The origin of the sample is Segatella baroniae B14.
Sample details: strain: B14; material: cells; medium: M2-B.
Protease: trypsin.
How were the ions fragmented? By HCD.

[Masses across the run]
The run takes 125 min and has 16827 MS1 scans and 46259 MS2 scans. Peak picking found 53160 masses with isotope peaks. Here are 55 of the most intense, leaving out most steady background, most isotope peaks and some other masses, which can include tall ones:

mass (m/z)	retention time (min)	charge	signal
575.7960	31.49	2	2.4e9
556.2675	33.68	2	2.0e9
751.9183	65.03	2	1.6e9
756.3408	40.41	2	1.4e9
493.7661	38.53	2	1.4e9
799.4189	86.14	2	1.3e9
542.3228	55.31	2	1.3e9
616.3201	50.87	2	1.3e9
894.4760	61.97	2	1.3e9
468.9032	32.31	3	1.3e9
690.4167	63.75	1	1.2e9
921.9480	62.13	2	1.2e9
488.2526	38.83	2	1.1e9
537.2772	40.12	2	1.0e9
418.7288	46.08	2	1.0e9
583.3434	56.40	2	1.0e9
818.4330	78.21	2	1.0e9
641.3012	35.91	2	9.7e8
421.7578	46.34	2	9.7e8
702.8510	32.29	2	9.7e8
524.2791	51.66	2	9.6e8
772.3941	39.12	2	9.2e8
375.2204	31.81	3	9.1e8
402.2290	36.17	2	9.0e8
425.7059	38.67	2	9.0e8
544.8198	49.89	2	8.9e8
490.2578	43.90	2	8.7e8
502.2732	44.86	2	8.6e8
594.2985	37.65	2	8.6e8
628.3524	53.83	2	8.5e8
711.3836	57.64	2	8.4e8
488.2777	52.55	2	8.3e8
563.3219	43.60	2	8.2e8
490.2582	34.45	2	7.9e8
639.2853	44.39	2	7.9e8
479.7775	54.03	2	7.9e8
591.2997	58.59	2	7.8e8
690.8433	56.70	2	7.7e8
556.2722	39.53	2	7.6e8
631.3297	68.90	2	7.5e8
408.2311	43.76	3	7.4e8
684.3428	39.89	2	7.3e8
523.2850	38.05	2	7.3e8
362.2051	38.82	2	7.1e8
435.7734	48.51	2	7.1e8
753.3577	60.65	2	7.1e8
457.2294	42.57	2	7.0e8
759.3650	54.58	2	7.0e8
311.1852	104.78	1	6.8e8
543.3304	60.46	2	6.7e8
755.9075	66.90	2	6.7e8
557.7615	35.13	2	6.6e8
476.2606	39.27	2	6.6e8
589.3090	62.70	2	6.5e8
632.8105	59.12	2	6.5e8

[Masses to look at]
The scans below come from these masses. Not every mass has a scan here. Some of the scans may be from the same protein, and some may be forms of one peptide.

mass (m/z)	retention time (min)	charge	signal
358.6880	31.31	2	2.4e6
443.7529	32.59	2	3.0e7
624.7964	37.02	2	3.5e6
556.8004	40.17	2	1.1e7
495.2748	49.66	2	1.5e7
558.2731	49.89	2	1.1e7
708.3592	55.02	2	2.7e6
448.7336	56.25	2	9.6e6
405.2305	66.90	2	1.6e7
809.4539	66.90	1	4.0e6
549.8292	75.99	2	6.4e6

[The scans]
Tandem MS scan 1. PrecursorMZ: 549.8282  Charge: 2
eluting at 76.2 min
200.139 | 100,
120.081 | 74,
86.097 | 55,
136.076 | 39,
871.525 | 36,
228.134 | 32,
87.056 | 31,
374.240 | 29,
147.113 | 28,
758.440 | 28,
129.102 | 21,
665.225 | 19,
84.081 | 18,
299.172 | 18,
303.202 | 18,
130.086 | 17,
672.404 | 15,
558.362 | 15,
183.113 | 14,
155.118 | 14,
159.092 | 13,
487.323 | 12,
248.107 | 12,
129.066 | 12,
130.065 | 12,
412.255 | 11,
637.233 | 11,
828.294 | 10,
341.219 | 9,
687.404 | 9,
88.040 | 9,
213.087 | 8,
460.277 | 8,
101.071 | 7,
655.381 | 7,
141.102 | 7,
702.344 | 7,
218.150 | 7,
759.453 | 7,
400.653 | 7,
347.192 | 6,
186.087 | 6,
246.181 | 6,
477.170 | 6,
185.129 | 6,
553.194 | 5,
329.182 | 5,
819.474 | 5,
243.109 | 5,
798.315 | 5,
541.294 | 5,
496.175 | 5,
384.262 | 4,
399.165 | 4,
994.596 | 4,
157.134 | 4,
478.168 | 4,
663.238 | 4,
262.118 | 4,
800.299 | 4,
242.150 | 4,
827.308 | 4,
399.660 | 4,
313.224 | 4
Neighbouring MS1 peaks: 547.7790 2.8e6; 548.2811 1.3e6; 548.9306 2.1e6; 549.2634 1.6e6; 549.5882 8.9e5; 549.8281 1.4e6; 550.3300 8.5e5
Matched peaks: {"y1 +K": 147.113, "y2 +A": 218.150, "y3 +E": 347.192, "y4 +L": 460.277, "y6 +NL": 687.404, "y7 +A": 758.440, "y8 +I": 871.525, "b2 +NI": 228.134, "b3 +I": 341.219, "b4 +A": 412.255, "y1-H2O": 129.102, "y1-NH3": 130.086, "y3-H2O": 329.182, "a1": 87.056, "a2": 200.139, "a3": 313.224, "a4": 384.262, "int IA-CO": 157.134, "int IA": 185.129, "int AN": 186.087, "int IAN": 299.172, "immonium K-NH3": 84.081, "immonium L/I": 86.097}
Proposed peptide: NIIANLLEAK (confident, 99%)
From: DUF4301 domain-containing protein (PBR_1929, D8DWA1, Segatella baroniae)

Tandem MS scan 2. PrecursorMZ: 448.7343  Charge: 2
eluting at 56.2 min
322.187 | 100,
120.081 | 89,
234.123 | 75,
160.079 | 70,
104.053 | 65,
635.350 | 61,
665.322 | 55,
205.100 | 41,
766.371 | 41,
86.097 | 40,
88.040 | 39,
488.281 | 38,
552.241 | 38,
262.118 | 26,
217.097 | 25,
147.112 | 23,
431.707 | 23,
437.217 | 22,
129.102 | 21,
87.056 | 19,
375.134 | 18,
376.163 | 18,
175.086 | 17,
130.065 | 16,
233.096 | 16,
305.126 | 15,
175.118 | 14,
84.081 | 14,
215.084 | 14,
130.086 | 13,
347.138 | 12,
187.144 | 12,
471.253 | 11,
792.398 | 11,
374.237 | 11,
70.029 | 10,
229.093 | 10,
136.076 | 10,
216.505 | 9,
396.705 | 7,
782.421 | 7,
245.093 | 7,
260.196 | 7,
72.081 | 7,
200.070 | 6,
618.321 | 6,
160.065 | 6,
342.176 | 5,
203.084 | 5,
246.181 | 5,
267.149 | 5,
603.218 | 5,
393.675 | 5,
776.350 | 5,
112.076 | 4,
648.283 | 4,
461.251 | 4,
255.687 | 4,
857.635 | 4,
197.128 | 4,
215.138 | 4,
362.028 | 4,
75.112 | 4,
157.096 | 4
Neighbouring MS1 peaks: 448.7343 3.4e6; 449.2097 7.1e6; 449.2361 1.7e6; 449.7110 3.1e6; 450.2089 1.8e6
Matched peaks: {"y1 +K": 147.112, "y2 +I": 260.196, "y3 +N": 374.237, "y4 +N": 488.281, "y5 +F": 635.350, "y6 +F": 782.421, "b2 +NF": 262.118, "y1-H2O": 129.102, "y1-NH3": 130.086, "y4-NH3": 471.253, "y5-NH3": 618.321, "b2-NH3": 245.093, "a1": 87.056, "a2": 234.123, "int NNI": 342.176, "int FNN": 376.163, "immonium K-NH3": 84.081, "immonium L/I": 86.097, "immonium F": 120.081}
Proposed peptide: NFFNNIK (confident, 99%)
From: DUF4301 domain-containing protein (PBR_1929, D8DWA1, Segatella baroniae)

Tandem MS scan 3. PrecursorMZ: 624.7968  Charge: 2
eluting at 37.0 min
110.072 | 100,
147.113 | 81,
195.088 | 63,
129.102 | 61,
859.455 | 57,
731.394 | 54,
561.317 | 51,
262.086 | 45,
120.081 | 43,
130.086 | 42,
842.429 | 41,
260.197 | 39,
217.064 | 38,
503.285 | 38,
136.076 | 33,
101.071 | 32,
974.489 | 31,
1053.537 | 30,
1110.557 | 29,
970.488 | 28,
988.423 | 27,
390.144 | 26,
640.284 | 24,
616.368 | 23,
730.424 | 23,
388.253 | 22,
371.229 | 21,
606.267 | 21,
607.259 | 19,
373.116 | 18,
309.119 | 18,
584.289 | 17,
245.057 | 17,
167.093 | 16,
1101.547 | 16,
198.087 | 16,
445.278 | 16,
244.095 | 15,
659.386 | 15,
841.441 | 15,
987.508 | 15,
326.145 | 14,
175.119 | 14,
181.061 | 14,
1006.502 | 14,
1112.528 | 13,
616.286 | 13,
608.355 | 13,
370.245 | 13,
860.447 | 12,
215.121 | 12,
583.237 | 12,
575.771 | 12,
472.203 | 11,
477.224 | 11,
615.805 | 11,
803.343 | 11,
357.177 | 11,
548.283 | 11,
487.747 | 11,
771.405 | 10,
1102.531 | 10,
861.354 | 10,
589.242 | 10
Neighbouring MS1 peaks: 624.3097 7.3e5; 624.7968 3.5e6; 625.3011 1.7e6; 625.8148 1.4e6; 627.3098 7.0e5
Matched peaks: {"y1 +K": 147.113, "y2 +I": 260.197, "y3 +Q": 388.253, "y4 +D": 503.285, "y5 +L": 616.368, "y6 +D": 731.394, "y7 +Q": 859.455, "y8 +Q": 987.508, "y9 +N": 1101.547, "b2 +M[Oxidation]N": 262.086, "b3 +Q": 390.144, "b7": 861.354, "y1-H2O": 129.102, "y1-NH3": 130.086, "y3-H2O": 370.245, "y3-NH3": 371.229, "y7-H2O": 841.441, "y7-NH3": 842.429, "y8-NH3": 970.488, "b2-CH4SO": 198.087, "b2-NH3": 245.057, "b3-CH4SO": 326.145, "b3-NH3": 373.116, "prec-NH3²⁺": 616.286, "int QDL": 357.177, "int QDLD": 472.203, "immonium Q": 101.071}
Proposed peptide: M[Oxidation]NQQDLDQIK (confident, 99%)
From: DUF4301 domain-containing protein (PBR_1929, D8DWA1, Segatella baroniae)

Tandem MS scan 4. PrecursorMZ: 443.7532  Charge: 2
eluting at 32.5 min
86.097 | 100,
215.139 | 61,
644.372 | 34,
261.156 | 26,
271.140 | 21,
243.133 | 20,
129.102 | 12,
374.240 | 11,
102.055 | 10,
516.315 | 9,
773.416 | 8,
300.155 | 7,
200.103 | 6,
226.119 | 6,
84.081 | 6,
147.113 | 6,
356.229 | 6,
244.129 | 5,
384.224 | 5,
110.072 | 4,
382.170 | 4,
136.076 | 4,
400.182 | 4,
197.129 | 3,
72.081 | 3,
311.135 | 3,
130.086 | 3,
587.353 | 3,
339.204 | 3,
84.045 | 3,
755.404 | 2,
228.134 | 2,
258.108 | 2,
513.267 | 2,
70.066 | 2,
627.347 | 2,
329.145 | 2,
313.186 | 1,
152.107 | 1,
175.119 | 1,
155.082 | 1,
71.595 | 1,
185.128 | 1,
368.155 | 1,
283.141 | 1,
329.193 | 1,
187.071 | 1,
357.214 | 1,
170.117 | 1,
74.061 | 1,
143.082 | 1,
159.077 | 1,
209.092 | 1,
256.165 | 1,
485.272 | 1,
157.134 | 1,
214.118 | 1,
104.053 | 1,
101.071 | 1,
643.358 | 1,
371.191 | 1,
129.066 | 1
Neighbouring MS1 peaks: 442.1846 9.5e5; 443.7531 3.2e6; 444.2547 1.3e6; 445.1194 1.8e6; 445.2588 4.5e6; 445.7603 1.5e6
Matched peaks: {"y1 +K": 147.113, "y2 +N": 261.156, "y3 +I": 374.240, "y5 +AA": 516.315, "y6 +A": 587.353, "y7 +G": 644.372, "y8 +E": 773.416, "b2 +LE": 243.133, "b3 +G": 300.155, "b4 +A": 371.191, "b6 +AA": 513.267, "y1-H2O": 129.102, "y1-NH3": 130.086, "y2-NH3": 244.129, "y3-H2O": 356.229, "y3-NH3": 357.214, "y7-NH3": 627.347, "y8-H2O": 755.404, "a2": 215.139, "a6": 485.272, "int GA-CO": 101.071, "int GA": 129.066, "int AA": 143.082, "int AI-CO": 157.134, "int EG-CO": 159.077, "int AI": 185.128, "int EG": 187.071, "int GAA": 200.103, "int AAA": 214.118, "int IN": 228.134, "int AAI": 256.165, "int EGA": 258.108, "int GAAA": 271.140, "int EGAA": 329.145, "immonium E-H2O": 84.045, "immonium K-NH3": 84.081, "immonium L/I": 86.097, "immonium E": 102.055}
Proposed peptide: LEGAAAINK (confident, 99%)
From: DUF4301 domain-containing protein (PBR_1929, D8DWA1, Segatella baroniae)

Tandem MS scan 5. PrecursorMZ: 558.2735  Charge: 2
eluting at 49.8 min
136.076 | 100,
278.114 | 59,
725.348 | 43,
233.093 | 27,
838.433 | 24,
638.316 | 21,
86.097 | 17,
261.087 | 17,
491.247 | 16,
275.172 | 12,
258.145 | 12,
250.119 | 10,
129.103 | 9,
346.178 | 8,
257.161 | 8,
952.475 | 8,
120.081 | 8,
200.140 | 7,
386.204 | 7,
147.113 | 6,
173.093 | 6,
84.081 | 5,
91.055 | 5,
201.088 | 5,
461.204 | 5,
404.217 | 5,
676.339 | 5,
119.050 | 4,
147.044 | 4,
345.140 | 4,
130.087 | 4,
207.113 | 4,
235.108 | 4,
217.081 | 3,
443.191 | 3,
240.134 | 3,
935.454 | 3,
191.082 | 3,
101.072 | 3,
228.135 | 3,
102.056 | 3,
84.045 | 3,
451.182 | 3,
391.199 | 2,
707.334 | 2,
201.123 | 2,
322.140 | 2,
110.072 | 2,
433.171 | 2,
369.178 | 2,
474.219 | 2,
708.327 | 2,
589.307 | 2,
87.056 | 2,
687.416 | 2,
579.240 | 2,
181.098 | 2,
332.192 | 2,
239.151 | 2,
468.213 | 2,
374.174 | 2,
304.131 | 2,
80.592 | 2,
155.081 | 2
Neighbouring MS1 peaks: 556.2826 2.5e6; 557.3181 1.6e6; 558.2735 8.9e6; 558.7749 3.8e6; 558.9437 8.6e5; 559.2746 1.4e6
Matched peaks: {"y1 +K": 147.113, "y2 +Q": 275.172, "y3 +E": 404.217, "y4 +S": 491.247, "y5 +F": 638.316, "y6 +S": 725.348, "y7 +I": 838.433, "y8 +N": 952.475, "b2 +YN": 278.114, "b3 +I": 391.199, "y1-H2O": 129.103, "y1-NH3": 130.087, "y2-H2O": 257.161, "y2-NH3": 258.145, "y3-H2O": 386.204, "y4-NH3": 474.219, "y6-H2O": 707.334, "y6-NH3": 708.327, "y8-NH3": 935.454, "b2-NH3": 261.087, "b3-NH3": 374.174, "b4-NH3": 461.204, "a2": 250.119, "int NI-CO": 200.140, "int IS": 201.123, "int SF-CO": 207.113, "int SE": 217.081, "int NI": 228.135, "int SF": 235.108, "int SFS-H2O": 304.131, "int SFS": 322.140, "int SEQ": 345.140, "int SFSE": 451.182, "immonium E-H2O": 84.045, "immonium K-NH3": 84.081, "immonium L/I": 86.097, "immonium N": 87.056, "immonium Q": 101.072, "immonium E": 102.056, "immonium F": 120.081, "immonium Y": 136.076}
Proposed peptide: YNISFSEQK (confident, 99%)
From: DUF4301 domain-containing protein (PBR_1929, D8DWA1, Segatella baroniae)

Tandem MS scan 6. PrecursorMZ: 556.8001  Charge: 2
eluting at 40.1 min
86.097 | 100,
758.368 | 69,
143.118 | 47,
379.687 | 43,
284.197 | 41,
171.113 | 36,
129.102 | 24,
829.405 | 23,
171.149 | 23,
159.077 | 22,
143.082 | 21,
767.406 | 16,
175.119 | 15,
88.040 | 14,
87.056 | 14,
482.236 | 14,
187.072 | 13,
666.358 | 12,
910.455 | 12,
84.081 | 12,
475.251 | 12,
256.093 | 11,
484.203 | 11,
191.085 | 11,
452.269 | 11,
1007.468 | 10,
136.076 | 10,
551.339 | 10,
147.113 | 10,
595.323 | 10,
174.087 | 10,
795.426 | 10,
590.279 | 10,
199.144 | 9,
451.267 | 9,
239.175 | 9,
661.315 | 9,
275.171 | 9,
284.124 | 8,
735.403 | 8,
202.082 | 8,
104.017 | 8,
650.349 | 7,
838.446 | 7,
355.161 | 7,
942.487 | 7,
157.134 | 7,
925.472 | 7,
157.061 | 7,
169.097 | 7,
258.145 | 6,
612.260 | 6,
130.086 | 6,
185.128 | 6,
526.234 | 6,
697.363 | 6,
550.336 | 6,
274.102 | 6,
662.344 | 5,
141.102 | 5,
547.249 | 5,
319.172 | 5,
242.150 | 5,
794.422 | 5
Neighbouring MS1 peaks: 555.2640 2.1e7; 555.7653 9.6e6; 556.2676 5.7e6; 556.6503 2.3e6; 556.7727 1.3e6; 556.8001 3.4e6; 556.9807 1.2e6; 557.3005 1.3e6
Matched peaks: {"y1 +K": 147.113, "y2 +Q": 275.171, "y4 +AE": 475.251, "y5 +D": 590.279, "y6 +A": 661.315, "y7 +P": 758.368, "y7²⁺": 379.687, "y8 +A": 829.405, "y9 +I": 942.487, "b2 +GI": 171.113, "b3 +I": 284.197, "y1-H2O": 129.102, "y1-NH3": 130.086, "y2-NH3": 258.145, "y9-NH3": 925.472, "a2": 143.118, "int AP-CO": 141.102, "int IA-CO": 157.134, "int AP": 169.097, "int IA": 185.128, "int PAD": 284.124, "int APAD": 355.161, "int PADAE": 484.203, "int PADAEQ": 612.260, "immonium K-NH3": 84.081, "immonium L/I": 86.097, "immonium D": 88.040}
Proposed peptide: GIIAPADAEQK (confident, 99%)
From: DUF4301 domain-containing protein (PBR_1929, D8DWA1, Segatella baroniae)
Another precursor seems to contribute: DASATAIYGSR, 2+, precursor 556.27. Ions: y1 175.119, b2 187.072, b3 274.102, y3 319.172, y4 482.236, y5 595.323, y6 666.358, y7 767.406, y8 838.446

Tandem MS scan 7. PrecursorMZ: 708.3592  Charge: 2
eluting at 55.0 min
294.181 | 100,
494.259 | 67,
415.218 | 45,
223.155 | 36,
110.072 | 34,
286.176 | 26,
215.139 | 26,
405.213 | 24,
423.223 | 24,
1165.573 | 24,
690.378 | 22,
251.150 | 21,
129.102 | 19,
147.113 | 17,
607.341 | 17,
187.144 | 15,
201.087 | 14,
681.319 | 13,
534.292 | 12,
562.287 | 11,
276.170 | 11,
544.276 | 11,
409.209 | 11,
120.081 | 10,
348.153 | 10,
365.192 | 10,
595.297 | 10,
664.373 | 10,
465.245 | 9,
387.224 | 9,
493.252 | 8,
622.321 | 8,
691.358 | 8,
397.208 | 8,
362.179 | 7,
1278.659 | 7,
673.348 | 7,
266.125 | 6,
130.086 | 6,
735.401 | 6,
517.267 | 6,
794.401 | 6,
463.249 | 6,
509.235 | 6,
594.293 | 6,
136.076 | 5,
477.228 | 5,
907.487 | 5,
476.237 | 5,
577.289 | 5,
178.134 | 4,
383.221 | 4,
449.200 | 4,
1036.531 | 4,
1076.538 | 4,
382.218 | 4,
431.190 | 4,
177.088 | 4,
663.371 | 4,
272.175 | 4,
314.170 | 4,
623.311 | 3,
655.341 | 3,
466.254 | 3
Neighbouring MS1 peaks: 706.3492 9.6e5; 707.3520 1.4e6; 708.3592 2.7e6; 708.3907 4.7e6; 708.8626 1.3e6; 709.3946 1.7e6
Matched peaks: {"y1 +K": 147.113, "y2 +F": 294.181, "y4 +GN": 465.245, "y5 +E": 594.293, "y6 +S": 681.319, "y7 +I": 794.401, "y8 +L": 907.487, "y9 +E": 1036.531, "y10 +E": 1165.573, "y11 +I": 1278.659, "b2 +HI": 251.150, "b4 +EE": 509.235, "b5 +L": 622.321, "b6 +I": 735.401, "b8²⁺ +SE": 476.237, "y1-H2O": 129.102, "y1-NH3": 130.086, "y2-H2O": 276.170, "b3-H2O": 362.179, "a2": 223.155, "immonium H": 110.072, "immonium F": 120.081}
Proposed peptide: HIEELISEGNFK (confident, 99%)
From: DUF4301 domain-containing protein (PBR_1929, D8DWA1, Segatella baroniae)

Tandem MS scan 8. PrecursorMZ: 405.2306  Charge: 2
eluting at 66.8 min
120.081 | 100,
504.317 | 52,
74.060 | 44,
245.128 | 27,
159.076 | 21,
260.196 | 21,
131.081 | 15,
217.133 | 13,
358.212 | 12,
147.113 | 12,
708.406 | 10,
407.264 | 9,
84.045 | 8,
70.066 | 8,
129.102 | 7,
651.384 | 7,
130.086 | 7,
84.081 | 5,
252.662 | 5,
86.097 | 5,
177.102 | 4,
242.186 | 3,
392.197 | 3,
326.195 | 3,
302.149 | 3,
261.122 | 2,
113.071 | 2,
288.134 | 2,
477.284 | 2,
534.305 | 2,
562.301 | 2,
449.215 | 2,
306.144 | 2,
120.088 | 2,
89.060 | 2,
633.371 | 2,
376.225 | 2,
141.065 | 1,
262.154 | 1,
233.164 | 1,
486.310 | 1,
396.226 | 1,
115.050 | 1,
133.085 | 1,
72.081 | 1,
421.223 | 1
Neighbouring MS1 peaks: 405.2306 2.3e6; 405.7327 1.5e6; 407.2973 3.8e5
Matched peaks: {"y1 +K": 147.113, "y2 +L": 260.196, "y3 +F": 407.264, "y4 +P": 504.317, "y4²⁺": 252.662, "y5 +F": 651.384, "y5²⁺": 326.195, "y6 +G": 708.406, "b2 +TG": 159.076, "b3 +F": 306.144, "y1-H2O": 129.102, "y1-NH3": 130.086, "y2-H2O": 242.186, "b2-H2O": 141.065, "b3-H2O": 288.134, "a1": 74.060, "a2": 131.081, "prec-H2O²⁺": 396.226, "int FP-CO": 217.133, "int FP": 245.128, "int GFP": 302.149, "int PFL": 358.212, "int FPF": 392.197, "int GFPF": 449.215, "immonium P": 70.066, "immonium K-NH3": 84.081, "immonium L/I": 86.097, "immonium F": 120.081}
Proposed peptide: TGFPFLK (confident, 99%)
From: DUF4301 domain-containing protein (PBR_1929, D8DWA1, Segatella baroniae)

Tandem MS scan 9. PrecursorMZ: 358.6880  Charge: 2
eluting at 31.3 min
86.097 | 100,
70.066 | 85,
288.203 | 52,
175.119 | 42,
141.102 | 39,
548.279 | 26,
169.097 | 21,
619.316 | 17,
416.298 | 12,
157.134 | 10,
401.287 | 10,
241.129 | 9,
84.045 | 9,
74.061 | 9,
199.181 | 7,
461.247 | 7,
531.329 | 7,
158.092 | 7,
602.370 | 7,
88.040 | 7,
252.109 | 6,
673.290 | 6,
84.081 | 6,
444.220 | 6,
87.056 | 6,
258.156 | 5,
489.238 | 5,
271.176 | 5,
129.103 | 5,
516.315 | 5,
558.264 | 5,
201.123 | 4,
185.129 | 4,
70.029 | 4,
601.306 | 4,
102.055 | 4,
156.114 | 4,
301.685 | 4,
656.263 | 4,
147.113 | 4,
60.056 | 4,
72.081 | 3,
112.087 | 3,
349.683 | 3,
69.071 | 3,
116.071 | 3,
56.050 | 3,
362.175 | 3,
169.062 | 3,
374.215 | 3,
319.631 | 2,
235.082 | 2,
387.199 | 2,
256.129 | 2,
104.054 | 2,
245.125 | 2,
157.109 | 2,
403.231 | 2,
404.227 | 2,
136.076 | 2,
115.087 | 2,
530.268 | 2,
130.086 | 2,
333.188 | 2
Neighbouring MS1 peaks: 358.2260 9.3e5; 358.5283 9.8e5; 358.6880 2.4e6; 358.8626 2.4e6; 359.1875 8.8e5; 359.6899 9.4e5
Matched peaks: {"y1 +R": 175.119, "y3 +AS": 333.188, "y4 +A": 404.227, "y5 +G": 461.247, "y6 +S": 548.279, "y7 +A": 619.316, "b2 +PA": 169.097, "b3 +S": 256.129, "y1-H2O": 157.109, "y1-NH3": 158.092, "y2-NH3": 245.125, "y4-NH3": 387.199, "y5-NH3": 444.220, "y6-H2O": 530.268, "y7-H2O": 601.306, "a2": 141.102, "prec-H2O²⁺": 349.683, "immonium P": 70.066, "immonium R-NH3": 112.087}
Proposed peptide: PASGAASR (confident, 99%)
From: DUF4301 domain-containing protein (PBR_1929, D8DWA1, Segatella baroniae)

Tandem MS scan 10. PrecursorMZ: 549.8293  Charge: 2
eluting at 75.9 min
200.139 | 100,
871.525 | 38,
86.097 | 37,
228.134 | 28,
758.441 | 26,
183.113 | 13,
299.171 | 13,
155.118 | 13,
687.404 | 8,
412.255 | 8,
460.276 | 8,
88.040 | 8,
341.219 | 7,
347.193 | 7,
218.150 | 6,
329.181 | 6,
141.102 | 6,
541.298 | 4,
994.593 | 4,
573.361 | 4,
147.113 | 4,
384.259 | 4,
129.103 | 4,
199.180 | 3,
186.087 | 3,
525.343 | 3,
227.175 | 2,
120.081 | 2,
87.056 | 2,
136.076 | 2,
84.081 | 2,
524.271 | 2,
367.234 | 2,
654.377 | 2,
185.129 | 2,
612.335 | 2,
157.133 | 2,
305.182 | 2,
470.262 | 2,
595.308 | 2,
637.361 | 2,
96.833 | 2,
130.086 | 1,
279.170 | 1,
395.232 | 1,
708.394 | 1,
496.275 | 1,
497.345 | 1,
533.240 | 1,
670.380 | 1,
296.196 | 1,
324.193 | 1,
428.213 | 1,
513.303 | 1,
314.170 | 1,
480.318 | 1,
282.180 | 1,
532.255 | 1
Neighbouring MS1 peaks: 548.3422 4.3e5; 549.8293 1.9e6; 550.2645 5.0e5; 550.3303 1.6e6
The same precursor as scan 1 and at about the same time. The peaks in common include that scan's b4, y1, y2, y3, y4, y6, y7 and y8.
Matched peaks: {"y1 +K": 147.113, "y2 +A": 218.150, "y3 +E": 347.193, "y4 +L": 460.276, "y5 +L": 573.361, "y6 +N": 687.404, "y7 +A": 758.441, "y8 +I": 871.525, "b2 +NI": 228.134, "b3 +I": 341.219, "b4 +A": 412.255, "y1-H2O": 129.103, "y1-NH3": 130.086, "y3-H2O": 329.181, "y6-NH3": 670.380, "b3-NH3": 324.193, "b4-NH3": 395.232, "a1": 87.056, "a2": 200.139, "a4": 384.259, "int IA-CO": 157.133, "int IA": 185.129, "int AN": 186.087, "int II-CO": 199.180, "int II": 227.175, "int IAN": 299.171, "int LEA": 314.170, "int NLLE": 470.262, "immonium K-NH3": 84.081, "immonium L/I": 86.097}
Proposed peptide: NIIANLLEAK (confident, 99%)
From: DUF4301 domain-containing protein (PBR_1929, D8DWA1, Segatella baroniae)

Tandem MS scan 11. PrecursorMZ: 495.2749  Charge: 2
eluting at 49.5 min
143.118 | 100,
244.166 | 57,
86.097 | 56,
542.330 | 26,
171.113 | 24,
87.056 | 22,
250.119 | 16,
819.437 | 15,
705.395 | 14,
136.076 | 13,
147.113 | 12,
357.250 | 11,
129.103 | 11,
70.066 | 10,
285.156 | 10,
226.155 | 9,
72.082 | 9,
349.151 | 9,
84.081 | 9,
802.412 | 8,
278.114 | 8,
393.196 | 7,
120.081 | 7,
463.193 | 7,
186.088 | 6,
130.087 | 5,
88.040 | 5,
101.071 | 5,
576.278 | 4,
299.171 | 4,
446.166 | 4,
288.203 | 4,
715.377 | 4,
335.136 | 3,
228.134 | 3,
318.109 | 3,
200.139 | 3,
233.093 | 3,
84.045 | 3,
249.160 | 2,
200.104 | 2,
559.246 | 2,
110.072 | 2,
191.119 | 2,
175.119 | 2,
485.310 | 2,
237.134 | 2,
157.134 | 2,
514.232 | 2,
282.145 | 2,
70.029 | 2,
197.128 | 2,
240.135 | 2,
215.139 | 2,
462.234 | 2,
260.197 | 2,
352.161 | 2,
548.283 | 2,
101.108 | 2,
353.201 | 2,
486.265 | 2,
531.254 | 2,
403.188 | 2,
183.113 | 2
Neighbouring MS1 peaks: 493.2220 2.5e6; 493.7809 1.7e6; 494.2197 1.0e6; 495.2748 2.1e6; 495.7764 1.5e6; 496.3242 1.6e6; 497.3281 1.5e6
Matched peaks: {"y1 +K": 147.113, "y2 +P": 244.166, "y3 +L": 357.250, "y4 +Q": 485.310, "y5 +G": 542.330, "y6 +Y": 705.395, "y6²⁺": 353.201, "y7 +N": 819.437, "b2 +GL": 171.113, "b3 +N": 285.156, "y1-H2O": 129.103, "y1-NH3": 130.087, "y2-H2O": 226.155, "y7-NH3": 802.412, "a2": 143.118, "prec-H2O²⁺": 486.265, "int GQ": 186.088, "int LN-CO": 200.139, "int LN": 228.134, "int NY-CO": 250.119, "int NY": 278.114, "int GQL": 299.171, "int NYG": 335.136, "int YGQ": 349.151, "int YGQL": 462.234, "int NYGQ": 463.193, "immonium P": 70.066, "immonium Q-NH3": 84.045, "immonium K-NH3": 84.081, "immonium L/I": 86.097, "immonium N": 87.056, "immonium Q": 101.071, "immonium K": 101.108, "immonium Y": 136.076}
Proposed peptide: GLNYGQLPK (confident, 99%)
From: DUF4301 domain-containing protein (PBR_1929, D8DWA1, Segatella baroniae)

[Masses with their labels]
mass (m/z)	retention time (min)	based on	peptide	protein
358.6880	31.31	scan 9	PASGAASR	DUF4301 domain-containing protein (D8DWA1)
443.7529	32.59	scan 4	LEGAAAINK	DUF4301 domain-containing protein (D8DWA1)
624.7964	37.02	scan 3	M[Oxidation]NQQDLDQIK	DUF4301 domain-containing protein (D8DWA1)
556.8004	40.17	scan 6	GIIAPADAEQK	DUF4301 domain-containing protein (D8DWA1)
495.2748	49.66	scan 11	GLNYGQLPK	DUF4301 domain-containing protein (D8DWA1)
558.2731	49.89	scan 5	YNISFSEQK	DUF4301 domain-containing protein (D8DWA1)
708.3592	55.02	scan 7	HIEELISEGNFK	DUF4301 domain-containing protein (D8DWA1)
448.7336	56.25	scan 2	NFFNNIK	DUF4301 domain-containing protein (D8DWA1)
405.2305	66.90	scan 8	TGFPFLK	DUF4301 domain-containing protein (D8DWA1)
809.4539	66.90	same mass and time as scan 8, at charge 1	TGFPFLK	DUF4301 domain-containing protein (D8DWA1)
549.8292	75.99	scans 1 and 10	NIIANLLEAK	DUF4301 domain-containing protein (D8DWA1)

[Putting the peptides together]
- Scans 1, 2, 3, 4, 5, 6, 7, 8, 9, 10 and 11: 10 peptides of DUF4301 domain-containing protein (PBR_1929, D8DWA1, Segatella baroniae). These scans cover residues 1-10, 28-54, 75-82, 105-111, 131-161 and 228-236 of its 509 residues.